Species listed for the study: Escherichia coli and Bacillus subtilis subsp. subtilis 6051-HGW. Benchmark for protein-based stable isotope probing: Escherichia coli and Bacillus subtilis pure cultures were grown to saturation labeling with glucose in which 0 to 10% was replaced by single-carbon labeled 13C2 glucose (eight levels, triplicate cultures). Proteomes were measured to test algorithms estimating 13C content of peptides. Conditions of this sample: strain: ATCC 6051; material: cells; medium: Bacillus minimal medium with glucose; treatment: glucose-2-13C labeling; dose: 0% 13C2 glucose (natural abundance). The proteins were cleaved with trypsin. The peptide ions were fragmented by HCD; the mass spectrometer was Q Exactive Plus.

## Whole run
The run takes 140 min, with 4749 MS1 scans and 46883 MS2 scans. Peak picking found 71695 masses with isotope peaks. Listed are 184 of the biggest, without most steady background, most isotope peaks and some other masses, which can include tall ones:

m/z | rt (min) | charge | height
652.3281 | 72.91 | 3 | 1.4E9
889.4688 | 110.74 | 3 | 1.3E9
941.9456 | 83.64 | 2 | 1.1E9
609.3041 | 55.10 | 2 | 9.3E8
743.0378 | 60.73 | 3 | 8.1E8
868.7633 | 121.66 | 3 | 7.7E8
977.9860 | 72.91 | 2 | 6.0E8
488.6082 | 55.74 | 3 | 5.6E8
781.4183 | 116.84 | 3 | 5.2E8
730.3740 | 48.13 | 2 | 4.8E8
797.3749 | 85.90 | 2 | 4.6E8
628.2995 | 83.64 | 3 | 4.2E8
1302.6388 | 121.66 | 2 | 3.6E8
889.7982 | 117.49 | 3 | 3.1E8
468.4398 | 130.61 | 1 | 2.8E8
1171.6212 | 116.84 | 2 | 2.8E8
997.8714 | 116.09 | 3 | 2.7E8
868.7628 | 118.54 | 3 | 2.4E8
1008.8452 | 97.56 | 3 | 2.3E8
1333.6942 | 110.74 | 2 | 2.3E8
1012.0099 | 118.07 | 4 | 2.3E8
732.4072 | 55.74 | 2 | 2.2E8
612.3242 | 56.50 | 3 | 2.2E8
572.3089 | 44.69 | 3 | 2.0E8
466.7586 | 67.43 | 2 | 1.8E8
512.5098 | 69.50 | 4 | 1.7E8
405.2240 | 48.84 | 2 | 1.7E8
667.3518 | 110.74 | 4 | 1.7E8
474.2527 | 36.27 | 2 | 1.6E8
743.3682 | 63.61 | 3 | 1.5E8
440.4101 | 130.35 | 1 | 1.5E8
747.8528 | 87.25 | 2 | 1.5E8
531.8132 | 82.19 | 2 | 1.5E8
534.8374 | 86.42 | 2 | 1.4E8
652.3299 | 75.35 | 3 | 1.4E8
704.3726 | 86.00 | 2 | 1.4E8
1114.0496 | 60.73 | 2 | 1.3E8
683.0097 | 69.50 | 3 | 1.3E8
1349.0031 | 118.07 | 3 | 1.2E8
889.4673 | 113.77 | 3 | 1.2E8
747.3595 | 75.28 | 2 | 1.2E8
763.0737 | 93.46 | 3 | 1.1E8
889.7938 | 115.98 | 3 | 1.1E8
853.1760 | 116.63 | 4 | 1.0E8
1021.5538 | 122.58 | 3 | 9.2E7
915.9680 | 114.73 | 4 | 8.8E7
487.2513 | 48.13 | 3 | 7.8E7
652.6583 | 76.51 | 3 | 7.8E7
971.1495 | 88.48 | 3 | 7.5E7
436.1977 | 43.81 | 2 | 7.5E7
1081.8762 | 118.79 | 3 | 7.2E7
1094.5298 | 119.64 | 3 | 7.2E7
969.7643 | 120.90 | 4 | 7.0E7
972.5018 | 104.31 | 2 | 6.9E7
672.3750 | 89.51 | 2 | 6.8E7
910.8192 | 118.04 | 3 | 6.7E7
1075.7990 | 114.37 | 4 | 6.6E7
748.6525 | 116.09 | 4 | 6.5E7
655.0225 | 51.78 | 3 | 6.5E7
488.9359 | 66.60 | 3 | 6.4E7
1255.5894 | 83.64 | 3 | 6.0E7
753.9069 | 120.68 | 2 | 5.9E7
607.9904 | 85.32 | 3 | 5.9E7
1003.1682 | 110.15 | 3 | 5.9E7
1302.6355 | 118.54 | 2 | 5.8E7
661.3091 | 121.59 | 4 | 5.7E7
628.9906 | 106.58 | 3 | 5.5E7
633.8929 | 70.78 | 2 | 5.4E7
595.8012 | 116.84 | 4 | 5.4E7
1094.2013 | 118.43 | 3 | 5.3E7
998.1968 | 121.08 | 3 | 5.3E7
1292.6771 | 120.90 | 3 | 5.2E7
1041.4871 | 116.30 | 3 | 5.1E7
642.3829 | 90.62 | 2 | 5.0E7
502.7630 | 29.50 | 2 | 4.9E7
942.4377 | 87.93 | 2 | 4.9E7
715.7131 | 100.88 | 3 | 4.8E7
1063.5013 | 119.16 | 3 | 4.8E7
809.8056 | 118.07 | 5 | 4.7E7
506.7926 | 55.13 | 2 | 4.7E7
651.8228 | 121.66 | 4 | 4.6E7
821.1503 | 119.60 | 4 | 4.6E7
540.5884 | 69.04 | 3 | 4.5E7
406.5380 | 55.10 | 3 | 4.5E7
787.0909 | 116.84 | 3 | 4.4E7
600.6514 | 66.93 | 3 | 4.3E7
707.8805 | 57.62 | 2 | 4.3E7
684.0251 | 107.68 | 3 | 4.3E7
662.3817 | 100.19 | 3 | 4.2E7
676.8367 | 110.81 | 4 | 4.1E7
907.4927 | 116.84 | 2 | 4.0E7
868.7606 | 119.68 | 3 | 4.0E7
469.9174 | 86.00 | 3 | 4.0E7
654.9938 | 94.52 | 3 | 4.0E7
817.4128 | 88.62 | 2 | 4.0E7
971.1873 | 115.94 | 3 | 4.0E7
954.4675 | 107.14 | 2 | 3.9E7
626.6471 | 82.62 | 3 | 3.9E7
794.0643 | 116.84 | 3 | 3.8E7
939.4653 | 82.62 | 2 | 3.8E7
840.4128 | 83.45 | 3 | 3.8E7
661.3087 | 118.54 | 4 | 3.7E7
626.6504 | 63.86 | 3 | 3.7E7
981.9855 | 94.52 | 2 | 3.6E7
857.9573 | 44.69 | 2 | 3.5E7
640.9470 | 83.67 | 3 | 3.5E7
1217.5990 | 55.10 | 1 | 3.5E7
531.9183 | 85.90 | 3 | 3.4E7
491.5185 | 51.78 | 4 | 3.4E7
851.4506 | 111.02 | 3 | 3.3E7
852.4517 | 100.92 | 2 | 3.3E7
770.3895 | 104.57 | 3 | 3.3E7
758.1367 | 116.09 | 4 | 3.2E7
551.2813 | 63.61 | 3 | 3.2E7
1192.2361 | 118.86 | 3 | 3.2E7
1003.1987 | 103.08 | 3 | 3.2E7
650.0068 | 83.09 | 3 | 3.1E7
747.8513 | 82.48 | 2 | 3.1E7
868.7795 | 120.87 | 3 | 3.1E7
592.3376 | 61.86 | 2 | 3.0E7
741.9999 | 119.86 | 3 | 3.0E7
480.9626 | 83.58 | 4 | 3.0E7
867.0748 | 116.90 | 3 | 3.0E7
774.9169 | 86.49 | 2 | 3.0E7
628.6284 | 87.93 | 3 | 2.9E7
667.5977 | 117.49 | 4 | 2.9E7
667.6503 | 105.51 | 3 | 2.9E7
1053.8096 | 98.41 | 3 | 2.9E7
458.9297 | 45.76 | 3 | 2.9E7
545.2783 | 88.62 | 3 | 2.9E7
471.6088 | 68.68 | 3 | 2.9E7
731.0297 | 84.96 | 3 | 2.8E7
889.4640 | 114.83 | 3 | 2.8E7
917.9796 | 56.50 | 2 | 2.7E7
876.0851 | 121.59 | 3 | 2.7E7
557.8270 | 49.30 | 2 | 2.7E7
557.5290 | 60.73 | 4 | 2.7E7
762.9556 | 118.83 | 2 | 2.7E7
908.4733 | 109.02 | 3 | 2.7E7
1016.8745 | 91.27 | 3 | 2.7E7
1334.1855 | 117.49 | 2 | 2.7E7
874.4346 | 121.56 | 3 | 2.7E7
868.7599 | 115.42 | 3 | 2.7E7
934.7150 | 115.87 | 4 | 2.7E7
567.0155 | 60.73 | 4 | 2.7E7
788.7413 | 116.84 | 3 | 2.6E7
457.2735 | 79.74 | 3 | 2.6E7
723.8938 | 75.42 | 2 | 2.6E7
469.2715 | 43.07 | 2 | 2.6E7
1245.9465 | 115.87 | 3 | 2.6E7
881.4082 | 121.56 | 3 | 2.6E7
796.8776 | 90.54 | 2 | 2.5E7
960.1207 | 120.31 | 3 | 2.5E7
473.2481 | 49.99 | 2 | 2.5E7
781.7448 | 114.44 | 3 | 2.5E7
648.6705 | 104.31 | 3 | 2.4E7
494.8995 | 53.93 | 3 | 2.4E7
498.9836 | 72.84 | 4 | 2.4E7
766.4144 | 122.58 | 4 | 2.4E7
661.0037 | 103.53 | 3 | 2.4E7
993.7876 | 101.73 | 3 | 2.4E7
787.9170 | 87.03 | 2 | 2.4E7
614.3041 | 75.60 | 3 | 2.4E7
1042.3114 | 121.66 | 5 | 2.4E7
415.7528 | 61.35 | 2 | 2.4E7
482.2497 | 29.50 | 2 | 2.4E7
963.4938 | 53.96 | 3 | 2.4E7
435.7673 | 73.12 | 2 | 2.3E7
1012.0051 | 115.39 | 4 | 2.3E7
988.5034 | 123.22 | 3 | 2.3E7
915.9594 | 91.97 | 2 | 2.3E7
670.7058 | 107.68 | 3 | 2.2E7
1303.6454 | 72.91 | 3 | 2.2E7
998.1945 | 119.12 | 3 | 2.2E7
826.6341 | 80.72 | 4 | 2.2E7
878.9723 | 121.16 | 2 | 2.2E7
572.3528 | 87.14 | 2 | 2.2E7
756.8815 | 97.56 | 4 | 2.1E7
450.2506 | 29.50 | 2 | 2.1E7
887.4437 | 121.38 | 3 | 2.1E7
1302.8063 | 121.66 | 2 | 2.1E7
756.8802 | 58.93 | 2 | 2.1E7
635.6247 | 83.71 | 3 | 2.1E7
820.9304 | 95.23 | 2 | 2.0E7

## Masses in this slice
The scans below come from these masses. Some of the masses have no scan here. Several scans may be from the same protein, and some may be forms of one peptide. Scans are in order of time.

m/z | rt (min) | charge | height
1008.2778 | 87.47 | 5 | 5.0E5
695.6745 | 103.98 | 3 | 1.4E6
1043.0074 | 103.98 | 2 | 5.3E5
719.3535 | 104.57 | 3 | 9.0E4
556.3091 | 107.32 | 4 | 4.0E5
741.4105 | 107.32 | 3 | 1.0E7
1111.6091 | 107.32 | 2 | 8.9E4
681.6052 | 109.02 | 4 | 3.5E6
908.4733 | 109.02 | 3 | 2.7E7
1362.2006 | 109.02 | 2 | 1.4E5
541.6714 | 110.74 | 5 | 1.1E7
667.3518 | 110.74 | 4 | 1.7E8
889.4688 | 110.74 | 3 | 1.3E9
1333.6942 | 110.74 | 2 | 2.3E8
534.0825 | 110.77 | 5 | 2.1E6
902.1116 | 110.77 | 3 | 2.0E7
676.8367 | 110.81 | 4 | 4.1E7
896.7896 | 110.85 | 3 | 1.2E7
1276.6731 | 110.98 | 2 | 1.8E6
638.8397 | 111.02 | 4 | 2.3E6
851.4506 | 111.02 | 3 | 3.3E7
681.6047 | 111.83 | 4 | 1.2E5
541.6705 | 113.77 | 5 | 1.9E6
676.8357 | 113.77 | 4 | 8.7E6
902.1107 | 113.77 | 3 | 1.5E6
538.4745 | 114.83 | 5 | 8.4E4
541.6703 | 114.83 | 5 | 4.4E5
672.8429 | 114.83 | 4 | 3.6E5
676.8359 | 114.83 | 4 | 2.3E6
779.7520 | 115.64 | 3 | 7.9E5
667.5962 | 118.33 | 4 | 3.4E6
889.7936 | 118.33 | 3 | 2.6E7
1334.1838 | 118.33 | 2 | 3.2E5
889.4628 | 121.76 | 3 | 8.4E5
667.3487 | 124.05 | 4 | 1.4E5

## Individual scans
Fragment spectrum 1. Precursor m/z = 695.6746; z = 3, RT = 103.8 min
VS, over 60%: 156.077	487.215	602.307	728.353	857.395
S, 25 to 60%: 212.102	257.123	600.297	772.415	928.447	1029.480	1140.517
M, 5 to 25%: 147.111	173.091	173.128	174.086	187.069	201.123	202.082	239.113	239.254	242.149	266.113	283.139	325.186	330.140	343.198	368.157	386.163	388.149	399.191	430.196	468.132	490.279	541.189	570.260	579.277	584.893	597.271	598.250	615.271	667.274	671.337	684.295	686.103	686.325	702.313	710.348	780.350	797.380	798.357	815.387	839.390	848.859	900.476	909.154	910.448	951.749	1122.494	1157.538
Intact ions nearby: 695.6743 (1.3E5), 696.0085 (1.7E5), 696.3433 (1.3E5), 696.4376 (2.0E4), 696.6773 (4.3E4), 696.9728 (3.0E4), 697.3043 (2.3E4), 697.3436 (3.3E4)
Possible identities:
- NSQDGISLIQTAEGALTETH (confidence 0.99)
Source protein: Flagellin (hag, P02968)
Assigned peaks:
y7 728.353
y4 487.215
y8 857.395
y1 156.077
y2 257.123
y10 1029.480
y5 600.297
y9 928.447
y11-NH3 1140.517
int. IQ 242.149
y6 671.337
y8-H2O 839.390
b8 815.387
b7-H2O 684.295
y3 386.163
b6 615.271
b2 202.082
b8-H2O 797.380
y2-H2O 239.113
y11 1157.538
int. TA 173.091
int. IQT-H2O 325.186
b6-NH3 598.250
b7 702.313
y7-H2O 710.348
b8-NH3 798.357
b9-H2O 910.448
a2 174.086
int. IS-CO 173.128
b3 330.140
int. IQT 343.198
y11-H2O(2+) 570.260
y3-H2O 368.157
y11(2+) 579.277
int. IS 201.123

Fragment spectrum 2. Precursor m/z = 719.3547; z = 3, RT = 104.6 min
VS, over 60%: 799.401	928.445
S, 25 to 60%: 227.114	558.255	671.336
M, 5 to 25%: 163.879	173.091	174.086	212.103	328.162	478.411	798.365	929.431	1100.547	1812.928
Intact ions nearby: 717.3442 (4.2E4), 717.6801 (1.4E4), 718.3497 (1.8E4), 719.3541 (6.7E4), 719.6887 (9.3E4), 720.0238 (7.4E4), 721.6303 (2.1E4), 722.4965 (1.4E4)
Compared with scan 1, the neutral mass is about 71.04 Da heavier. Moved by the same mass: scan 1's y1 to 227.114 (y2 here), y2 to 328.162 (y3 here), y4 to 558.255 (y5 here), y5 to 671.336 (y6 here), y7 to 799.401 (y8 here).
Possible identities:
- NSQDGISLIQTAEGALTETHA (confidence 0.90)
Source protein: Flagellin (hag, P02968)
Assigned peaks:
y8 799.401
y9 928.445
y2 227.114
y5 558.255
y6 671.336
int. TA 173.091
b8-NH3 798.365
a2 174.086
y3 328.162

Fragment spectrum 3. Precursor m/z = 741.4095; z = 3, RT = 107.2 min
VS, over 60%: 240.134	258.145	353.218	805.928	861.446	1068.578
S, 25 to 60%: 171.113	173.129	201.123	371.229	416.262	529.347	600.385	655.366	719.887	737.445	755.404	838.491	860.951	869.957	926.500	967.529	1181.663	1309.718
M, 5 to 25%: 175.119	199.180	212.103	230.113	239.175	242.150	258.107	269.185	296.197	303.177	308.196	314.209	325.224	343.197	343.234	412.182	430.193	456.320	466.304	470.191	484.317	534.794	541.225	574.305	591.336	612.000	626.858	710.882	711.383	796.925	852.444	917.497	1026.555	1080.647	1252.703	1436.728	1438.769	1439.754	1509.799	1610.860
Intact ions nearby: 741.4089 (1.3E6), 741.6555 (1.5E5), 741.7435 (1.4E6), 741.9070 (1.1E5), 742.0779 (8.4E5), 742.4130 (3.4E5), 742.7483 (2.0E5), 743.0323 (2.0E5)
Possible identities:
- GISLIQTAEGALTETHAILQR (confidence 0.99)
Source protein: Flagellin (hag, P02968)
Assigned peaks:
b4-H2O 353.218
y15(2+) 805.928
y16-NH3(2+) 861.446
y9 1068.578
b3-H2O 240.134
b3 258.145
y16(2+) 869.957
b4 371.229
y14(2+) 755.404
y10 1181.663
y12(2+) 655.366
y16-H2O(2+) 860.951
y12 1309.718
y8 967.529
y3 416.262
y7 838.491
y17(2+) 926.500
b2 171.113
y13(2+) 719.887
int. IS-CO 173.129
y5 600.385
y6 737.445
y4 529.347
int. IS 201.123
int. IQ 242.150
y13 1438.769
y19(2+) 1026.555
y10(2+) 591.336
a4 343.234
y1 175.119
y14 1509.799
b5 484.317
a5 456.320
y9(2+) 534.794
y2 303.177
int. QT 230.113
y11 1252.703
y15 1610.860
int. ISL 314.209
int. QTAE 430.193
y17-H2O(2+) 917.497
y13-H2O(2+)+i 711.383
int. AEG 258.107
y13-H2O(2+) 710.882
int. QT-H2O 212.103
y11(2+) 626.858
int. ISL-H2O 296.197
y15-H2O(2+) 796.925
int. IQT 343.197
b5-H2O 466.304

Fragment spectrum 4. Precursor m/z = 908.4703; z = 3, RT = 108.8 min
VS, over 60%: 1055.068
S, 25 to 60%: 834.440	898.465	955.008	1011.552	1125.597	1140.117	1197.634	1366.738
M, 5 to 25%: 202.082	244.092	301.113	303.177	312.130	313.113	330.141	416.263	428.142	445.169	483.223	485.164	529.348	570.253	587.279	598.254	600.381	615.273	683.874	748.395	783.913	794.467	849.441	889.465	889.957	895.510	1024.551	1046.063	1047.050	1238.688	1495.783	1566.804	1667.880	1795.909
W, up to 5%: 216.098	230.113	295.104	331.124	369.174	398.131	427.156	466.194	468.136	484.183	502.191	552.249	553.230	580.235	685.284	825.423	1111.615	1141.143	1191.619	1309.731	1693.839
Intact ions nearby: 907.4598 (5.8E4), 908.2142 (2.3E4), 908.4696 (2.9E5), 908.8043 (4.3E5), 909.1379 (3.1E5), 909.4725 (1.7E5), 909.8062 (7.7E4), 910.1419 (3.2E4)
Relative to scan 3, this peptide measures about 501.18 Da heavier. The peaks in common include scan 3's y2, y3, y4 and y5.
Possible identities:
- NSQDGISLIQTAEGALTETH[+57.0215]AILQR (confidence 0.90)
Source protein: Flagellin (hag, P02968)
Assigned peaks:
y19(2+) 1055.068
y17(2+) 955.008
y16(2+) 898.465
y18(2+) 1011.552
y21(2+) 1140.117
y12 1366.738
y15(2+) 834.440
y22(2+) 1197.634
y9 1125.597
y3 416.263
y10 1238.688
y13 1495.783
y5 600.381
y16-NH3(2+) 889.957
y7 895.510
y15 1667.880
b5-NH3 485.164
y6 794.467
b2 202.082
b3 330.141
y14 1566.804
y4 529.348
b4 445.169
y14(2+) 783.913
b6-NH3 598.254
y16-H2O(2+) 889.465
b3-H2O 312.130
b3-NH3 313.113
y19-H2O(2+) 1046.063
b4-NH3 428.142
y8 1024.551
a6 587.279
y12(2+) 683.874
b6 615.273
y2 303.177
y16 1795.909
int. QD 244.092
y13(2+) 748.395
int. QDG 301.113
y20(2+) 1111.615
int. SQD 331.124
int. SQ 216.098
b5 502.191
b5-H2O 484.183
b4-H2O 427.156
y11 1309.731
int. QT 230.113
y15-H2O(2+) 825.423
b7-NH3 685.284

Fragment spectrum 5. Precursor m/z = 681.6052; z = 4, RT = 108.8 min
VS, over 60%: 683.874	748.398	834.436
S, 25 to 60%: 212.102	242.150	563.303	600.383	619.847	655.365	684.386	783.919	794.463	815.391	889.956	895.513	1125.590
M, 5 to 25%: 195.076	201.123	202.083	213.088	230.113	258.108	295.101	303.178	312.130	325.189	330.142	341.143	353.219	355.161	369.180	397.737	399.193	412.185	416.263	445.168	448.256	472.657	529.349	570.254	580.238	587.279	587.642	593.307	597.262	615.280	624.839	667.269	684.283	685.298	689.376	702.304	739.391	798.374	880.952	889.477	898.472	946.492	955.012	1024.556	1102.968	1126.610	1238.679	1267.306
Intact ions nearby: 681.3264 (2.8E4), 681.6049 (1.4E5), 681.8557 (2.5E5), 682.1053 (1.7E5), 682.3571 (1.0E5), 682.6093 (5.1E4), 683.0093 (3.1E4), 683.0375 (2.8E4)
The same neutral mass as scan 4, in a different charge state and at about the same time. The peaks in common include scan 4's y9, y10, y12(2+), y13(2+), y14(2+), y15(2+), y16(2+) and y17(2+).
Possible identities:
- NSQDGISLIQTAEGALTETH[+57.0215]AILQR (confidence 0.90)
Source protein: Flagellin (hag, P02968)
Assigned peaks:
y12(2+) 683.874
y13(2+) 748.398
y15(2+) 834.436
y14(2+) 783.919
y16-NH3(2+) 889.956
y9 1125.590
y9(2+) 563.303
y6 794.463
y10(2+) 619.847
y7 895.513
y11(2+) 655.365
b8 815.391
int. QT-H2O 212.102
y5 600.383
int. IQ 242.150
b6 615.280
b8-NH3 798.374
y7(2+) 448.256
y13-H2O(2+) 739.391
y8 1024.556
y10 1238.679
int. QT 230.113
y3 416.263
int. AEG 258.108
y16(2+) 898.472
y4 529.349
y16-H2O(2+) 889.477
a6 587.279
b3 330.142
y6(2+) 397.737
int. IS 201.123
y17-NH3(2+) 946.492
b7 702.304
b3-H2O 312.130
y17(2+) 955.012
b6-H2O 597.262
b2 202.083
y2 303.178
b4 445.168

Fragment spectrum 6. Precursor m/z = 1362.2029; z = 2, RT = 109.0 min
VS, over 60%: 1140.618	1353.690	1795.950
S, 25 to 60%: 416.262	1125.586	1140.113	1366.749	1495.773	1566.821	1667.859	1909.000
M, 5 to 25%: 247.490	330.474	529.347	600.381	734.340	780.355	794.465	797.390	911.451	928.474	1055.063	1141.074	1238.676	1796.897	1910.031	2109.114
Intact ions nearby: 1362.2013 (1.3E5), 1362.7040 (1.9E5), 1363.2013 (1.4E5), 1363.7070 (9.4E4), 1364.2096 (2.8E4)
Same neutral mass as scan 5, at another charge and at about the same time. Recurring here: that scan's y3, y4, y5, y6, y9 and y10.
Possible identities:
- NSQDGISLIQTAEGALTETH[+57.0215]AILQR (confidence 0.90)
Source protein: Flagellin (hag, P02968)
Assigned peaks:
parent-NH3(2+) 1353.690
y16 1795.950
y21(2+)+i 1140.618
y12 1366.749
y17 1909.000
y14 1566.821
y3 416.262
y13 1495.773
y15 1667.859
y21(2+) 1140.113
y9 1125.586
y19 2109.114
y5 600.381
y10 1238.676
y6 794.465
y4 529.347
b8-H2O 797.390
b9 928.474
y19(2+) 1055.063
b9-NH3 911.451

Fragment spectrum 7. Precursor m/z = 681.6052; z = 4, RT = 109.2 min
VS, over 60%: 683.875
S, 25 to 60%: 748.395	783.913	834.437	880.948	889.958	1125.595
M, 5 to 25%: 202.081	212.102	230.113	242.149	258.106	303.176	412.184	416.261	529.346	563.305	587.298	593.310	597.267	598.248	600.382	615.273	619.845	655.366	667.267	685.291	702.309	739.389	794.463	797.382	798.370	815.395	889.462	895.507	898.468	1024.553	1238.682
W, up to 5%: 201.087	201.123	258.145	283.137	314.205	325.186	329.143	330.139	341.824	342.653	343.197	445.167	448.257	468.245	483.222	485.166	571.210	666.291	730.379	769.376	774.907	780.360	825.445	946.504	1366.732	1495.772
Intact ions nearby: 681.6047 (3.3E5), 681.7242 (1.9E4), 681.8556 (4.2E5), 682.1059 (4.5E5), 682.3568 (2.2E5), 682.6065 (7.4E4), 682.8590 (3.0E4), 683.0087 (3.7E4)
Same precursor as scan 5 and at about the same time. Recurring here: that scan's y10, y10(2+), y11(2+), y12(2+), y13(2+), y14(2+), y15(2+) and y16(2+).
Possible identities:
- NSQDGISLIQTAEGALTETH[+57.0215]AILQR (confidence 0.90)
Source protein: Flagellin (hag, P02968)
Assigned peaks:
y12(2+) 683.875
y15(2+) 834.437
y13(2+) 748.395
y14(2+) 783.913
y16-NH3(2+) 889.958
y9 1125.595
y16(2+) 898.468
y10(2+) 619.845
y9(2+) 563.305
y16-H2O(2+) 889.462
y7 895.507
y5 600.382
y13-H2O(2+) 739.389
y3 416.261
y11(2+) 655.366
b6 615.273
b8-H2O 797.382
y6 794.463
int. IQ 242.149
y8 1024.553
y10 1238.682
b6-NH3 598.248
b8 815.395
b8-NH3 798.370
int. QT-H2O 212.102
b6-H2O 597.267
b7 702.309
b2 202.081
int. QT 230.113
y4 529.346
int. AEG 258.106
y2 303.176
b3 330.139
int. AE 201.087
y7(2+) 448.257
y12 1366.732
int. IQT-H2O 325.186
y13 1495.772
int. IS 201.123
b5-NH3 485.166
y17-NH3(2+) 946.504
int. GIS 258.145
int. ISL 314.205
b4 445.167
y14-H2O(2+) 774.907
int. AEGA 329.143
int. IQT 343.197

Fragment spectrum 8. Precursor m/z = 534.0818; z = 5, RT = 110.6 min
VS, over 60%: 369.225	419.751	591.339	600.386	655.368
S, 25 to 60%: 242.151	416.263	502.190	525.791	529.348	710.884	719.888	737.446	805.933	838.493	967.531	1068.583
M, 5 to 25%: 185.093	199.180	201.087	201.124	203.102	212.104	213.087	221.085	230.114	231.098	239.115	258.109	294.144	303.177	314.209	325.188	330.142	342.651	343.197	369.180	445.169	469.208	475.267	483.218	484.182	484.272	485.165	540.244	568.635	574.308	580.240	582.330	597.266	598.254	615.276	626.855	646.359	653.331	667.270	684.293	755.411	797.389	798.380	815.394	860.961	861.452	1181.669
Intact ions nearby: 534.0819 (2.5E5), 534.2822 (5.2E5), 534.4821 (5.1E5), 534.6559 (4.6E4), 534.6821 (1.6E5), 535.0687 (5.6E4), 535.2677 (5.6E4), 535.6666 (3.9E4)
Relative to scan 4, this peptide measures about 57.02 Da lighter. Shared peaks include scan 4's b3, b4, b5, b6, y2, y3, y4 and y5. Shifted by that mass: that scan's y6 to 737.446, y7 to 838.493, y8 to 967.531, y9 to 1068.583, y10 to 1181.669.
Possible identities:
- NSQDGISLIQTAEGALTETHAILQR (confidence 0.99)
Source protein: Flagellin (hag, P02968)
Assigned peaks:
y5 600.386
y7(2+) 419.751
y10(2+) 591.339
y6(2+) 369.225
y12(2+) 655.368
y6 737.446
y3 416.263
y7 838.493
y4 529.348
y13(2+) 719.888
y9 1068.583
b5 502.190
y13-H2O(2+) 710.884
int. IQ 242.151
y8 967.531
y15(2+) 805.933
y9-H2O(2+) 525.791
int. IS 201.124
y14(2+) 755.411
b7-H2O 684.293
y11(2+) 626.855
b6 615.276
y8(2+) 484.272
int. QT-H2O 212.104
int. AEG 258.109
y8-H2O(2+) 475.267
int. TE 231.098
y2 303.177
int. QT 230.114
int. IQT-H2O 325.188
int. AE 201.087
b6-NH3 598.254
y10-H2O(2+) 582.330
b8-H2O 797.389
b8 815.394
b4 445.169
b6-H2O 597.266
b5-NH3 485.165
int. TH 239.115
int. TE-CO 203.102
b3 330.142
y16-H2O(2+) 860.961
int. IQT 343.197
int. TE-H2O 213.087
y12-H2O(2+) 646.359
b5-H2O 484.182
y16-NH3(2+) 861.452
int. ISL 314.209
int. TETH 469.208
y10 1181.669

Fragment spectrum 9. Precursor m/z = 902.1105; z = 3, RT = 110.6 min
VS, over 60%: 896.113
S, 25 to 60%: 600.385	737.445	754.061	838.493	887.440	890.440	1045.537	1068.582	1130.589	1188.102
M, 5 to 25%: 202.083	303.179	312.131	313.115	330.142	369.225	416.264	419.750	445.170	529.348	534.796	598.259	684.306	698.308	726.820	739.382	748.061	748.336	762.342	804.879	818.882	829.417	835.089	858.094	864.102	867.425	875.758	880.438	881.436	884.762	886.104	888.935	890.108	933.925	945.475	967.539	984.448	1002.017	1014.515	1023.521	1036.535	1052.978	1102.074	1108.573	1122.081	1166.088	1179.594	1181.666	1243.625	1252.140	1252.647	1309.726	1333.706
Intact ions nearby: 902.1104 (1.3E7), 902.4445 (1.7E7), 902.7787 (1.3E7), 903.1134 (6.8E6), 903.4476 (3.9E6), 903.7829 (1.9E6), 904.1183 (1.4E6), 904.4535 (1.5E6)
Relative to scan 4, the neutral mass is about 19.08 Da lighter. The peaks in common include that scan's b2, b3, b4, y2, y3, y4 and y5. Shifted by that mass, divided by the ion's charge: that scan's y16(2+) to 888.935, y17(2+) to 945.475, y18(2+) to 1002.017, y19(2+) to 1045.537, y20(2+) to 1102.074.
Possible identities:
- NSQDGISLIQTAEGALTETHAILQR + a calcium ion in place of two protons (+37.947 Da) (site open) (confidence 0.90)
Source protein: Flagellin (hag, P02968)
Assigned peaks:
parent-H2O(3+) 896.113
y19(2+) 1045.537
y9 1068.582
y5 600.385
y22(2+) 1188.102
y7 838.493
y6 737.445
y21(2+) 1130.589
y12 1309.726
y24(3+) 864.102
y8 967.539
y4 529.348
y3 416.264
y23(2+)+i 1252.647
y10 1181.666
y18(2+) 1002.017
b2 202.083
y17(2+) 945.475
y23(3+) 835.089
y22-NH3(2+) 1179.594
y23-NH3(2+) 1243.625
b3 330.142
y9(2+) 534.796
y7(2+) 419.750
y16(2+) 888.935
y6(2+) 369.225
b4 445.170
y23(2+) 1252.140
y20(2+) 1102.074
y19-H2O(2+) 1036.535
b3-H2O 312.131
y2 303.179
b20(2+) 1052.978
b3-NH3 313.115
y21-NH3(2+) 1122.081

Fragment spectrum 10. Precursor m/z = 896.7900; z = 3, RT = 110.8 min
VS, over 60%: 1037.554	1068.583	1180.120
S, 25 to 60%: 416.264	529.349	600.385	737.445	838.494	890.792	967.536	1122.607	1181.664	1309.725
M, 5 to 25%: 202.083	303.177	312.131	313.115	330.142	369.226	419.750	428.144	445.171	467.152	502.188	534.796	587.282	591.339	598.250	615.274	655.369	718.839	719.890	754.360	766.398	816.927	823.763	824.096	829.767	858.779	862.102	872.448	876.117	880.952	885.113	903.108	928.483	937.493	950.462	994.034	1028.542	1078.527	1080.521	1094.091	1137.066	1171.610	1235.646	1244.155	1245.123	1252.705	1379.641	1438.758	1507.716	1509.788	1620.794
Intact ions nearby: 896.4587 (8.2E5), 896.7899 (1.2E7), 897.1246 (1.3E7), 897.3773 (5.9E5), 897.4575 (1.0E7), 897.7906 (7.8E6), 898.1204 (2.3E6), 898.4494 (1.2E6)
Possible identities: unknown

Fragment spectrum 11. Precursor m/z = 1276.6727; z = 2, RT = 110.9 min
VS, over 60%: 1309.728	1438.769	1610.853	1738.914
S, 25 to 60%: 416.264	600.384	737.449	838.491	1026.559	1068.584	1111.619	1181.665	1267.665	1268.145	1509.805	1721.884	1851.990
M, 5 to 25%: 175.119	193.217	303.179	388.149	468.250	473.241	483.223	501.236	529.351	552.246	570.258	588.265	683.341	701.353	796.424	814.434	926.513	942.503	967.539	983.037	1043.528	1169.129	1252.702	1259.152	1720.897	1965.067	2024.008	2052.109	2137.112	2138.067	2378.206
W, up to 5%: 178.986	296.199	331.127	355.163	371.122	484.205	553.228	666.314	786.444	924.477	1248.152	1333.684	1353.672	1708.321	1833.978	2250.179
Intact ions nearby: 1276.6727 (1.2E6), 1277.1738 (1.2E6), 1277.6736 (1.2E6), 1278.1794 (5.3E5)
Compared with scan 8, the neutral mass is about 114.04 Da lighter. The peaks in common include scan 8's y3, y4, y5, y6, y7, y8, y9 and y10. Moved by the same mass: scan 8's b4 to 331.127 (b3 here), b5 to 388.149 (b4 here), b6 to 501.236 (b5 here), b8 to 701.353 (b7 here).
Possible identities:
- SQDGISLIQTAEGALTETHAILQR (confidence 0.99)
Source protein: Flagellin (hag, P02968)
Assigned peaks:
y16 1738.914
y12 1309.728
y15 1610.853
y13 1438.769
y14 1509.805
y17 1851.990
parent-H2O(2+) 1267.665
y3 416.264
y10 1181.665
y9 1068.584
y21(2+) 1111.619
y19(2+) 1026.559
y7 838.491
y6 737.449
parent-NH3(2+) 1268.145
y16-NH3 1721.884
y5 600.384
b21 2137.112
y19 2052.109
y4 529.351
b8 814.434
b7-H2O 683.341
y8 967.539
y11 1252.702
y16-H2O 1720.897
y1 175.119
b6-H2O 570.258
b8-H2O 796.424
b7 701.353
y2 303.179
y18 1965.067
b5 501.236
b20 2024.008
b9 942.503
a5 473.241
y22(2+) 1169.129
b23 2378.206
b10 1043.528
y18(2+) 983.037
b4 388.149
b5-H2O 483.223
y17(2+) 926.513
b6 588.265
b14-H2O 1353.672
y17-H2O 1833.978
b22 2250.179
b3 331.127
b4-NH3 371.122
b9-H2O 924.477
a8 786.444
b5-NH3 484.205

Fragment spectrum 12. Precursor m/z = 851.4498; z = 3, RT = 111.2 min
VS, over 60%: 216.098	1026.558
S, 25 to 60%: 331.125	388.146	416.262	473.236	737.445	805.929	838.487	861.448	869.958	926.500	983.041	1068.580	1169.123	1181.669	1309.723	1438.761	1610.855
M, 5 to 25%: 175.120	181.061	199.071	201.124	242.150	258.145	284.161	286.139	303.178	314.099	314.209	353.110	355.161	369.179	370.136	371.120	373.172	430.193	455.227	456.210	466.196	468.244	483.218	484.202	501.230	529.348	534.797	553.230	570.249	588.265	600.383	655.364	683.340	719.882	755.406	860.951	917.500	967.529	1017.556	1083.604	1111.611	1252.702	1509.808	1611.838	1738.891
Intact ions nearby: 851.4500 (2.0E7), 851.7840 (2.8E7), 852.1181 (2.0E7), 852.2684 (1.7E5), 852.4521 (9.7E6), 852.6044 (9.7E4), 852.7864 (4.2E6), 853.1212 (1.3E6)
The same neutral mass as scan 11, at another charge and at about the same time. The peaks in common include scan 11's y13, y14, y15, y17(2+), y18(2+), y19(2+), y21(2+) and y22(2+).
Possible identities:
- SQDGISLIQTAEGALTETHAILQR (confidence 0.99)
Source protein: Flagellin (hag, P02968)
Assigned peaks:
y19(2+) 1026.558
b2 216.098
y17(2+) 926.500
y9 1068.580
y12 1309.723
y10 1181.669
y13 1438.761
y3 416.262
a5 473.236
y16-NH3(2+) 861.448
y15(2+) 805.929
y16(2+) 869.958
b4 388.146
y22(2+) 1169.123
y15 1610.855
b3 331.125
y7 838.487
y18(2+) 983.041
y6 737.445
y5 600.383
y14 1509.808
y8 967.529
b4-NH3 371.120
y4 529.348
y14(2+) 755.406
y16-H2O(2+) 860.951
b5 501.230
y11 1252.702
int. GIS 258.145
b4-H2O 370.136
y2 303.178
y21(2+) 1111.611
int. DGI 286.139
y1 175.120
b6-H2O 570.249
b5-H2O 483.218
int. IQ 242.150
y19-H2O(2+) 1017.556
y12(2+) 655.364
y13(2+) 719.882
int. IS 201.124
int. DGIS 373.172
b5-NH3 484.202
b3-NH3 314.099
int. ISL 314.209
y17-H2O(2+) 917.500
y9(2+) 534.797
int. QTAE 430.193
b6 588.265
b7-H2O 683.340
b2-NH3 199.071

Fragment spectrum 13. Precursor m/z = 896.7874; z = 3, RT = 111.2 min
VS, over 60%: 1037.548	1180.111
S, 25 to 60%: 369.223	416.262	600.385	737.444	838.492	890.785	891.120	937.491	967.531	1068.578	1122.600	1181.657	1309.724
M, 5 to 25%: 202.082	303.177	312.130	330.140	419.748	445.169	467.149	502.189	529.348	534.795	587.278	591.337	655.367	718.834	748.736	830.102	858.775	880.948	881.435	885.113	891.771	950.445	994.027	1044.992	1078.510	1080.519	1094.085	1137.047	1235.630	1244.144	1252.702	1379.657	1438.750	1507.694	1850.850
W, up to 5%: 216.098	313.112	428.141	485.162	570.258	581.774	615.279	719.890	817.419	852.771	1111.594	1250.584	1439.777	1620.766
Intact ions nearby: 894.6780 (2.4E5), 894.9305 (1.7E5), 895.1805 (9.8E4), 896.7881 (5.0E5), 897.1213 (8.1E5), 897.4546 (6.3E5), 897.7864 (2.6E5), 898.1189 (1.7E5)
Possible identities: none found

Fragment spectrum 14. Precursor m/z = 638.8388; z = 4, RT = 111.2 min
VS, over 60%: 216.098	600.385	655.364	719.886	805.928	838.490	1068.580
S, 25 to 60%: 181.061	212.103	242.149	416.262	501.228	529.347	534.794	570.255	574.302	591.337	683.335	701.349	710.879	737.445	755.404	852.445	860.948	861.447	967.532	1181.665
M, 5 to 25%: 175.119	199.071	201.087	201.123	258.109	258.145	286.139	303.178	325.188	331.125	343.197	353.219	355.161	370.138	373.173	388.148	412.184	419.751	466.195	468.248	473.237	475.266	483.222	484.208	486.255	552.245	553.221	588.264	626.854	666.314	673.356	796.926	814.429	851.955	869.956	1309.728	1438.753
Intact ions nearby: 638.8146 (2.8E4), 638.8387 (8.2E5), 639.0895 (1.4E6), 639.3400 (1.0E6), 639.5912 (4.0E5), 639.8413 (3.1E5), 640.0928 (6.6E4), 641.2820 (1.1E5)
Same neutral mass as scan 12, in a different charge state and at about the same time. The peaks in common include that scan's y10, y12, y12(2+), y13, y13(2+), y14(2+), y15(2+) and y16(2+).
Possible identities:
- SQDGISLIQTAEGALTETHAILQR (confidence 0.99)
Source protein: Flagellin (hag, P02968)
Assigned peaks:
y12(2+) 655.364
y13(2+) 719.886
y9 1068.580
y15(2+) 805.928
b2 216.098
y5 600.385
y7 838.490
y14(2+) 755.404
y6 737.445
y3 416.262
y10(2+) 591.337
y8 967.532
y9(2+) 534.794
y16-NH3(2+) 861.447
y13-H2O(2+) 710.879
y4 529.347
b7 701.349
int. IQ 242.149
b6-H2O 570.255
b7-H2O 683.335
y10 1181.665
y16-H2O(2+) 860.948
b5 501.228
y16(2+) 869.956
b3 331.125
y11(2+) 626.854
int. AEG 258.109
y1 175.119
b6 588.264
y12 1309.728
y2 303.178
int. DGI 286.139
int. IQT-H2O 325.188
y7(2+) 419.751
y15-H2O(2+) 796.926
b5-H2O 483.222
int. IS 201.123
a5 473.237
b8 814.429
int. IQT 343.197
y8-H2O(2+) 475.266
int. AE 201.087
a7 673.356
int. DGIS 373.173
b5-NH3 484.208
int. GIS 258.145
b2-NH3 199.071
y13 1438.753
b4-H2O 370.138
b4 388.148

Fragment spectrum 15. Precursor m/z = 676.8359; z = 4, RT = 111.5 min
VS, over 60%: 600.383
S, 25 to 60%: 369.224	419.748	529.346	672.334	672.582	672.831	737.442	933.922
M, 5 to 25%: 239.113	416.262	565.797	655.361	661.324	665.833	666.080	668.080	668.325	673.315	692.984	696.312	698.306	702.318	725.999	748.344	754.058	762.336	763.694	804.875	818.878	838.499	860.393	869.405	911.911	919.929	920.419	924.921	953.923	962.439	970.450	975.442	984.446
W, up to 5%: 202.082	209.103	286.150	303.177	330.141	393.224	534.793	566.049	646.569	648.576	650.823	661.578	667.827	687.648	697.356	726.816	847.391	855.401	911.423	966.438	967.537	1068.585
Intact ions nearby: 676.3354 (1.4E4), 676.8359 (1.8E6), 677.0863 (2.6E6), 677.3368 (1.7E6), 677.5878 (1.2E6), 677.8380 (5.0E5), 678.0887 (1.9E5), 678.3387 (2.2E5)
Possible identities: no confident match

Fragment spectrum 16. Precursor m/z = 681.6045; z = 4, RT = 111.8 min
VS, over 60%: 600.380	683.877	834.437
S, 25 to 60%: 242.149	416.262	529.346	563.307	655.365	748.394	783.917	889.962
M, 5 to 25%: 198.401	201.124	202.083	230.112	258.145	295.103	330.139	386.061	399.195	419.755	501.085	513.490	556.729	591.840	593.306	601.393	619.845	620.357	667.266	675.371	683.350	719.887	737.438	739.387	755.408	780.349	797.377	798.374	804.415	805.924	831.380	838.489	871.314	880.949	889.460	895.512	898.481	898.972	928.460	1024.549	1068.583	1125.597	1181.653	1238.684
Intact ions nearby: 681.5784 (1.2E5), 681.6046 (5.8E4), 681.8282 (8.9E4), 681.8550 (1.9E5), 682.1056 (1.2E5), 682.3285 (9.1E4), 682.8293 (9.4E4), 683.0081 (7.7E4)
Same neutral mass as scan 4, in a different charge state, but 3 min later. Shared peaks include scan 4's y8, y9, y10, y12(2+), y13(2+), y14(2+), y15(2+) and y16(2+).
Possible identities:
- NSQDGISLIQTAEGALTETH[+57.0215]AILQR (confidence 0.50)
- NSQDGISLIQTAEGALTE[+57.0215]THAILQR (confidence 0.35)
The site of the modification is ambiguous.
Source protein: Flagellin (hag, P02968)
Assigned peaks (best match):
y12(2+) 683.877
y5 600.380
y15(2+) 834.437
y9(2+) 563.307
y11(2+) 655.365
y13(2+) 748.394
y14(2+) 783.917
y4 529.346
y16-NH3(2+) 889.962
y3 416.262
int. IQ 242.149
y9 1125.597
b8-NH3 798.374
b2 202.083
y16(2+) 898.481
b8-H2O 797.377
y16-H2O(2+) 889.460
y8 1024.549
y7 895.512
b3 330.139
y13-H2O(2+) 739.387
b9 928.460
y10 1238.684
int. QT 230.112
int. IS 201.124
int. GIS 258.145
y10(2+) 619.845
y12-NH3(2+) 675.371

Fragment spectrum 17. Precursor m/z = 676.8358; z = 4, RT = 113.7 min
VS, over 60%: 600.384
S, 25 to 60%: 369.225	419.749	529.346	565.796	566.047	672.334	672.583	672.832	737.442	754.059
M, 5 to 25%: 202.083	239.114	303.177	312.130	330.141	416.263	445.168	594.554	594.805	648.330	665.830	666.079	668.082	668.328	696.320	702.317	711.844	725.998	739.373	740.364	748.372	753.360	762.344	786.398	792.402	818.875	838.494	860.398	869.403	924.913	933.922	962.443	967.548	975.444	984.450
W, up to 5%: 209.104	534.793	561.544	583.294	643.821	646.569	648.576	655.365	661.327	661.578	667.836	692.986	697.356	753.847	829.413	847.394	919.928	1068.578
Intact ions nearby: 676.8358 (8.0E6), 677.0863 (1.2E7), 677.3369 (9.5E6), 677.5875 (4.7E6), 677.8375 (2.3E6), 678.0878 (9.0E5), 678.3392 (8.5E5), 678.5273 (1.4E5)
Same neutral mass as scan 9, at another charge, but 3 min later. Recurring here: scan 9's y4, y5, y6, y6(2+), y7, y7(2+), y9 and y9(2+).
Possible identities:
- NSQDGISLIQTAEGALTETHAILQR plus a calcium ion in place of two protons (+37.947 Da), site not determined (confidence 0.90)
Source protein: Flagellin (hag, P02968)
Assigned peaks:
y5 600.384
y4 529.346
parent-NH3(4+) 672.583
y6(2+) 369.225
y7(2+) 419.749
parent-NH3(4+)+i 672.832
parent-H2O(4+) 672.334
y6 737.442
y21(3+) 754.059
y3 416.263
y7 838.494
y22(3+) 792.402
int. TH 239.114
b4 445.168
b3 330.141
y22(4+) 594.554
b2 202.083
y2 303.177
y24(4+) 648.330
y22(4+)+i 594.805
b3-H2O 312.130
y9 1068.578
y9(2+) 534.793
int. HA 209.104
y24(4+)+i 648.576
y12(2+) 655.365
y19(3+) 697.356

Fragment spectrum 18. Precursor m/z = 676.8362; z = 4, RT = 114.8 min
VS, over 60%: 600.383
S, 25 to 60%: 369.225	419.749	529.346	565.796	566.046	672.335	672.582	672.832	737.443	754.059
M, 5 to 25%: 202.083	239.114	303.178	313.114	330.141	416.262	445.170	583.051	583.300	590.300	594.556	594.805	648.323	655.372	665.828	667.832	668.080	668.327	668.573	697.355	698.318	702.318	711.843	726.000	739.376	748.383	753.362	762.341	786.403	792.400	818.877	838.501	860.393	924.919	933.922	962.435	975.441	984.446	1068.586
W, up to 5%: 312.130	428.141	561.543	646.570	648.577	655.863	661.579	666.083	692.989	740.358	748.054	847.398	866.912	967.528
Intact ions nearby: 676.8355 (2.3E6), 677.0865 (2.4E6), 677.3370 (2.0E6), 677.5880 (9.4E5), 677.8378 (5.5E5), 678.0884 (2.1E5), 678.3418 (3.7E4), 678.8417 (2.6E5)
The same precursor as scan 17. Shared peaks include scan 17's y7(2+), y9, y12(2+), y19(3+), y21(3+), y22(3+), y22(4+) and y24(4+).
Possible identities:
- NSQDGISLIQTAEGALTETHAILQR, carrying a calcium ion in place of two protons (+37.947 Da) at an undetermined site (confidence 0.90)
Source protein: Flagellin (hag, P02968)
Assigned peaks:
y5 600.383
y4 529.346
parent-NH3(4+) 672.582
y6(2+) 369.225
parent-NH3(4+)+i 672.832
y7(2+) 419.749
parent-H2O(4+) 672.335
y21(3+) 754.059
y6 737.443
y3 416.262
y22(3+) 792.400
b4 445.170
y22(4+) 594.556
int. TH 239.114
b2 202.083
y22(4+)+i 594.805
b3 330.141
y2 303.178
y19(3+) 697.355
y12(2+) 655.372
y24(4+) 648.323
b3-NH3 313.114
y9 1068.586
y24(4+)+i 648.577
b3-H2O 312.130
y8 967.528
b4-NH3 428.141

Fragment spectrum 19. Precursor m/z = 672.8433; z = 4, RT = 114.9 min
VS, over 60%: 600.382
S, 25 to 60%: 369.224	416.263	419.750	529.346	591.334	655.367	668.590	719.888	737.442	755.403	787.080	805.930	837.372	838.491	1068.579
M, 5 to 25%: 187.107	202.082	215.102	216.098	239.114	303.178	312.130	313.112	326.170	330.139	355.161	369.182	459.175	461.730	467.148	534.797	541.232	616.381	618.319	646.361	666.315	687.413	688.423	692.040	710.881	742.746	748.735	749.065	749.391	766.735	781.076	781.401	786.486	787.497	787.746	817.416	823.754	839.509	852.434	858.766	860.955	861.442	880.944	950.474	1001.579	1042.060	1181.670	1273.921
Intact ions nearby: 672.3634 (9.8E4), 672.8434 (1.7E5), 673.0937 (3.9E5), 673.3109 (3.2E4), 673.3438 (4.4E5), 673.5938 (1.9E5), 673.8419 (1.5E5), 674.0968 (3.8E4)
Against scan 8, this peptide measures about 21.97 Da heavier. The peaks in common include scan 8's y7(2+), y9, y10, y10(2+), y12(2+), y13(2+), y14(2+) and y15(2+). Shifted by that mass: scan 8's b4 to 467.148, b8 to 837.372.
Possible identities:
- NSQDGISLIQTAEGALTETHAILQR + a sodium ion in place of a proton (+21.982 Da) (site open) (confidence 0.90)
Source protein: Flagellin (hag, P02968)
Assigned peaks:
y5 600.382
y12(2+) 655.367
y4 529.346
y6 737.442
b8 837.372
y7(2+) 419.750
y3 416.263
y15(2+) 805.930
y6(2+) 369.224
y9 1068.579
y7 838.491
y13(2+) 719.888
y14(2+) 755.403
parent-NH3(4+) 668.590
y22(3+) 787.080
y10(2+) 591.334
b2 202.082
y9(2+) 534.797
int. SQ 216.098
b3-H2O 312.130
b3 330.139
y16-H2O(2+) 860.955
y10 1181.670
y13-H2O(2+) 710.881
y16-NH3(2+) 861.442
b3-NH3 313.112
int. TH 239.114
b4 467.148
y2 303.178
y12-H2O(2+) 646.361

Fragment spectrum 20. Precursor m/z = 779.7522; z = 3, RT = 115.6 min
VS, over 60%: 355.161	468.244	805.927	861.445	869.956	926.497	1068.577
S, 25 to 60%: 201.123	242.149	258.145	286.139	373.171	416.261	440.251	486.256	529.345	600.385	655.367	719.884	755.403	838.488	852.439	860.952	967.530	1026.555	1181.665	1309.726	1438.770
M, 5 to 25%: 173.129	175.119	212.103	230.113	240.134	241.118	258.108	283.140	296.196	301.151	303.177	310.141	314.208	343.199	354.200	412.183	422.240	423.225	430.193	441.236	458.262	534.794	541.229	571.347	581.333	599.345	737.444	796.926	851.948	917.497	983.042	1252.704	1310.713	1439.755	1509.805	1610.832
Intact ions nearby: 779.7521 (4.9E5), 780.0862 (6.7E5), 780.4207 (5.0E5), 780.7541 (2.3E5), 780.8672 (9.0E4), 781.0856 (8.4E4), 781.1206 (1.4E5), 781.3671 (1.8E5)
Relative to scan 3, the neutral mass is about 115.03 Da heavier. Shared peaks include that scan's y13, y13(2+), y14, y14(2+), y15(2+), y16(2+), y17(2+) and y19(2+). Shifted by that mass: scan 3's b2 to 286.139 (b3 here), b3 to 373.171 (b4 here), b4 to 486.256 (b5 here), b5 to 599.345 (b6 here).
Possible identities:
- DGISLIQTAEGALTETHAILQR (confidence 0.99)
Source protein: Flagellin (hag, P02968)
Assigned peaks:
b4-H2O 355.161
y16-NH3(2+) 861.445
y15(2+) 805.927
y9 1068.577
b5-H2O 468.244
y17(2+) 926.497
y16(2+) 869.956
y10 1181.665
y12 1309.726
y19(2+) 1026.555
y16-H2O(2+) 860.952
b3 286.139
y14(2+) 755.403
y3 416.261
y7 838.488
b4 373.171
y8 967.530
b5 486.256
y13(2+) 719.884
y13 1438.770
y12(2+) 655.367
y5 600.385
int. IS 201.123
a3 258.145
int. IQ 242.149
y4 529.345
y6 737.444
int. IS-CO 173.129
y2 303.177
a5 458.262
y1 175.119
y18(2+) 983.042
y14 1509.805
y11 1252.704
int. QT-H2O 212.103
int. IQT 343.199
b6 599.345
y15-H2O(2+) 796.926
y9(2+) 534.794
y17-H2O(2+) 917.497
int. QTAE 430.193
a6 571.347
int. ISL 314.208
int. AEG 258.108
int. QT 230.113
int. ISL-H2O 296.196
b6-H2O 581.333
int. QTA 301.151
int. QTA-H2O 283.140

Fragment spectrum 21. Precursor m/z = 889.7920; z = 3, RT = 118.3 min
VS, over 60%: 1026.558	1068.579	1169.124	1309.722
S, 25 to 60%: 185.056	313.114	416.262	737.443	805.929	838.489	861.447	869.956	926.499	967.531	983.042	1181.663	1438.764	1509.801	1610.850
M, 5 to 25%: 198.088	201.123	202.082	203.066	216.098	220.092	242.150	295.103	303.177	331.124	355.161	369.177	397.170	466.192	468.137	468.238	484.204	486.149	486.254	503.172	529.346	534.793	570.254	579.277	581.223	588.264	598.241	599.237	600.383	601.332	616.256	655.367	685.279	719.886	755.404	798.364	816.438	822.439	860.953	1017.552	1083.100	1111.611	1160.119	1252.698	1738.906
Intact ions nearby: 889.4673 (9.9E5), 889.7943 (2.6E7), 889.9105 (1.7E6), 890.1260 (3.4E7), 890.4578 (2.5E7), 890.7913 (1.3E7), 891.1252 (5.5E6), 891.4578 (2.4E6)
Against scan 8, the neutral mass is about 0.98 Da heavier. Shared peaks include that scan's y7, y8, y9, y10, y12(2+), y13(2+), y14(2+) and y15(2+). Shifted by that mass: that scan's b3 to 331.124, b5 to 503.172, b6 to 616.256.
Possible identities:
- N[+0.9840]SQDGISLIQTAEGALTETHAILQR (confidence 0.95)
Source protein: Flagellin (hag, P02968)
Assigned peaks:
y19(2+) 1026.558
y22(2+) 1169.124
y9 1068.579
y12 1309.722
y17(2+) 926.499
b3-H2O 313.114
y16(2+) 869.956
y3 416.262
y16-NH3(2+) 861.447
y10 1181.663
y15(2+) 805.929
y13 1438.764
y7 838.489
y8 967.531
y15 1610.850
y14 1509.801
y18(2+) 983.042
b2-H2O 185.056
y6 737.443
y5 600.383
y4 529.346
y21(2+) 1111.611
y20(2+) 1083.100
y14(2+) 755.404
y16 1738.906
y16-H2O(2+) 860.953
b3 331.124
y2 303.177
y12(2+) 655.367
y11 1252.698
b6 616.256
b5 503.172
int. SQ-H2O 198.088
y19-H2O(2+) 1017.552
y13(2+) 719.886
b2 203.066
int. IQ 242.150
b6-H2O 598.241
y22-H2O(2+) 1160.119
y23(3+) 822.439
y9(2+) 534.793
b7-H2O 685.279
int. SQ 216.098
b8-H2O 798.364
b5-NH3 486.149
b6-NH3 599.237
int. IS 201.123
a6 588.264

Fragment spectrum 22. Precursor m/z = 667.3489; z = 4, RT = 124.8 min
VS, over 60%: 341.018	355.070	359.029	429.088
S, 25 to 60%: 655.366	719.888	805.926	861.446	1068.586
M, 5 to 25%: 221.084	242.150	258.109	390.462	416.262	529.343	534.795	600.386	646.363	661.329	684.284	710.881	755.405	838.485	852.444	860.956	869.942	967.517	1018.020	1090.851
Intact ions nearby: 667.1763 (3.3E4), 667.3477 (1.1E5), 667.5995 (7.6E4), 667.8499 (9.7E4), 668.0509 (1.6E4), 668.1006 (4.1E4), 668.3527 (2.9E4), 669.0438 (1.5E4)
Same neutral mass as scan 8, in a different charge state, but 14 min later. The peaks in common include that scan's y5, y7, y8, y9, y12(2+), y13(2+), y14(2+) and y15(2+).
Possible identities:
- NSQDGISLIQTAEGALTETHAILQR (confidence 0.90)
Source protein: Flagellin (hag, P02968)
Assigned peaks:
y16-NH3(2+) 861.446
y12(2+) 655.366
y9 1068.586
y15(2+) 805.926
y13(2+) 719.888
y5 600.386
y9(2+) 534.795
y3 416.262
y14(2+) 755.405
y7 838.485
y8 967.517
y16-H2O(2+) 860.956
y4 529.343
y13-H2O(2+) 710.881
y12-H2O(2+) 646.363
b7-H2O 684.284
y16(2+) 869.942
int. IQ 242.150
int. AEG 258.109

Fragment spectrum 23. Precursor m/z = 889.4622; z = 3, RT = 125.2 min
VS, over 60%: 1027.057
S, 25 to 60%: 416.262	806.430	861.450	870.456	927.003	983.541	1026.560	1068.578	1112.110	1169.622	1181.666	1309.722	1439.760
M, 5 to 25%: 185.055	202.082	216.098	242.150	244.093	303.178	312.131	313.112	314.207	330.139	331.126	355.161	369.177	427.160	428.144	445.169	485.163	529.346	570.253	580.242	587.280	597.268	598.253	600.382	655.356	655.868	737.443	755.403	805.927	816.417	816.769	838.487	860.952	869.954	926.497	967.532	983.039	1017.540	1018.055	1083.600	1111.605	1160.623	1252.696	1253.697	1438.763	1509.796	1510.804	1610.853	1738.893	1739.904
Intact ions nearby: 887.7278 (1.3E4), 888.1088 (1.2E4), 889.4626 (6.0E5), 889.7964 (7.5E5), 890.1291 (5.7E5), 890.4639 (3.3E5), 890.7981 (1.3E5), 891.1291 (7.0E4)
The same neutral mass as scan 22, at another charge and at about the same time. The peaks in common include that scan's y5, y7, y8, y9, y12(2+), y14(2+), y15(2+) and y16(2+).
Possible identities:
- NSQDGISLIQTAEGALTETHAILQR (confidence 0.99)
Source protein: Flagellin (hag, P02968)
Assigned peaks:
y19(2+)+i 1027.057
y9 1068.578
y19(2+) 1026.560
y17(2+)+i 927.003
y3 416.262
y16-NH3(2+) 861.450
y12 1309.722
y16(2+)+i 870.456
y10 1181.666
y13+i 1439.760
y21(2+)+i 1112.110
y18(2+)+i 983.541
y15(2+)+i 806.430
y13 1438.763
y5 600.382
y7 838.487
y6 737.443
y4 529.346
y14+i 1510.804
y16(2+) 869.954
y17(2+) 926.497
y15 1610.853
b2 202.082
y8 967.532
y15(2+) 805.927
y14 1509.796
int. QD 244.093
b3 330.139
y19-NH3(2+) 1018.055
y2 303.178
b3-NH3 313.112
y16+i 1739.904
y21(2+) 1111.605
b3-H2O 312.131
y18(2+) 983.039
b6-NH3 598.253
y14(2+) 755.403
y16 1738.893
int. IQ 242.150
y16-H2O(2+) 860.952
b5-NH3 485.163
b4-NH3 428.144
b4 445.169
y11+i 1253.697
b6-H2O 597.268
y11 1252.696
int. SQ 216.098
int. SQD 331.126
b2-NH3 185.055
y19-H2O(2+) 1017.540
y22-NH3(2+) 1160.623
int. ISL 314.207
b4-H2O 427.160
y12(2+) 655.356

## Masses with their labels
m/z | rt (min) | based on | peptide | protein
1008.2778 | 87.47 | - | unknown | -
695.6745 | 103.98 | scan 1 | NSQDGISLIQTAEGALTETH | hag
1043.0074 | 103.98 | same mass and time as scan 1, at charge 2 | NSQDGISLIQTAEGALTETH | hag
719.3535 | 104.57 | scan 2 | NSQDGISLIQTAEGALTETHA | hag
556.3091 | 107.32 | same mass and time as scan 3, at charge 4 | GISLIQTAEGALTETHAILQR | hag
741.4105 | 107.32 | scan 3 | GISLIQTAEGALTETHAILQR | hag
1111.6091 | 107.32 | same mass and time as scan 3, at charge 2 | GISLIQTAEGALTETHAILQR | hag
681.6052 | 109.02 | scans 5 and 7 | NSQDGISLIQTAEGALTETH[+57.0215]AILQR | hag
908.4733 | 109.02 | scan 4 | NSQDGISLIQTAEGALTETH[+57.0215]AILQR | hag
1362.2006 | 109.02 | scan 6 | NSQDGISLIQTAEGALTETH[+57.0215]AILQR | hag
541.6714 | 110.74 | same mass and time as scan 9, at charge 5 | NSQDGISLIQTAEGALTETHAILQR with a calcium ion in place of two protons (+37.947 Da) (unlocalised) | hag
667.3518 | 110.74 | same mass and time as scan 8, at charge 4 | NSQDGISLIQTAEGALTETHAILQR | hag
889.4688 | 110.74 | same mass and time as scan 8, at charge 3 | NSQDGISLIQTAEGALTETHAILQR | hag
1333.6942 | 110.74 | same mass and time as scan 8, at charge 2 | NSQDGISLIQTAEGALTETHAILQR | hag
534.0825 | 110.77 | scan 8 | NSQDGISLIQTAEGALTETHAILQR | hag
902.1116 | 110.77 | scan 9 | NSQDGISLIQTAEGALTETHAILQR + a calcium ion in place of two protons (+37.947 Da) (site open) | hag
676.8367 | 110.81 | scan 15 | unknown | -
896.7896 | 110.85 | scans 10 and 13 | unknown | -
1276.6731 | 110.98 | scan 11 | SQDGISLIQTAEGALTETHAILQR | hag
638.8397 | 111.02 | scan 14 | SQDGISLIQTAEGALTETHAILQR | hag
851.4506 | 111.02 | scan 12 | SQDGISLIQTAEGALTETHAILQR | hag
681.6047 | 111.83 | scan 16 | NSQDGISLIQTAEGALTETH[+57.0215]AILQR (site uncertain) | hag
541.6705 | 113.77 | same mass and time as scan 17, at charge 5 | NSQDGISLIQTAEGALTETHAILQR plus a calcium ion in place of two protons (+37.947 Da), site not determined | hag
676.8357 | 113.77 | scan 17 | NSQDGISLIQTAEGALTETHAILQR, carrying a calcium ion in place of two protons (+37.947 Da) at an undetermined site | hag
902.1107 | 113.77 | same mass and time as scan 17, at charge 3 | NSQDGISLIQTAEGALTETHAILQR, carrying a calcium ion in place of two protons (+37.947 Da) at an undetermined site | hag
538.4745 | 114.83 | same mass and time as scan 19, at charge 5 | NSQDGISLIQTAEGALTETHAILQR with a sodium ion in place of a proton (+21.982 Da) (unlocalised) | hag
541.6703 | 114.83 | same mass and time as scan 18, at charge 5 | NSQDGISLIQTAEGALTETHAILQR and a calcium ion in place of two protons (+37.947 Da), position not fixed by the fragments | hag
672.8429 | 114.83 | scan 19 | NSQDGISLIQTAEGALTETHAILQR and a sodium ion in place of a proton (+21.982 Da), position not fixed by the fragments | hag
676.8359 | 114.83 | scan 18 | NSQDGISLIQTAEGALTETHAILQR, carrying a calcium ion in place of two protons (+37.947 Da) at an undetermined site | hag
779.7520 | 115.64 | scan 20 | DGISLIQTAEGALTETHAILQR | hag
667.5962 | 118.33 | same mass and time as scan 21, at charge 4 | N[+0.9840]SQDGISLIQTAEGALTETHAILQR | hag
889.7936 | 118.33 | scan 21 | N[+0.9840]SQDGISLIQTAEGALTETHAILQR | hag
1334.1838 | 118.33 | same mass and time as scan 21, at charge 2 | N[+0.9840]SQDGISLIQTAEGALTETHAILQR | hag
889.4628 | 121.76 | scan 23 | NSQDGISLIQTAEGALTETHAILQR | hag
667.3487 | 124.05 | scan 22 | NSQDGISLIQTAEGALTETHAILQR | hag

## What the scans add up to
- Scans 1, 2, 3, 4, 5, 6, 7, 8, 9, 11, 12, 14, 16, 17, 18, 19, 20, 21, 22 and 23: 6 peptides of Flagellin (hag, P02968). These scans cover residues 65-89 of its 304 residues.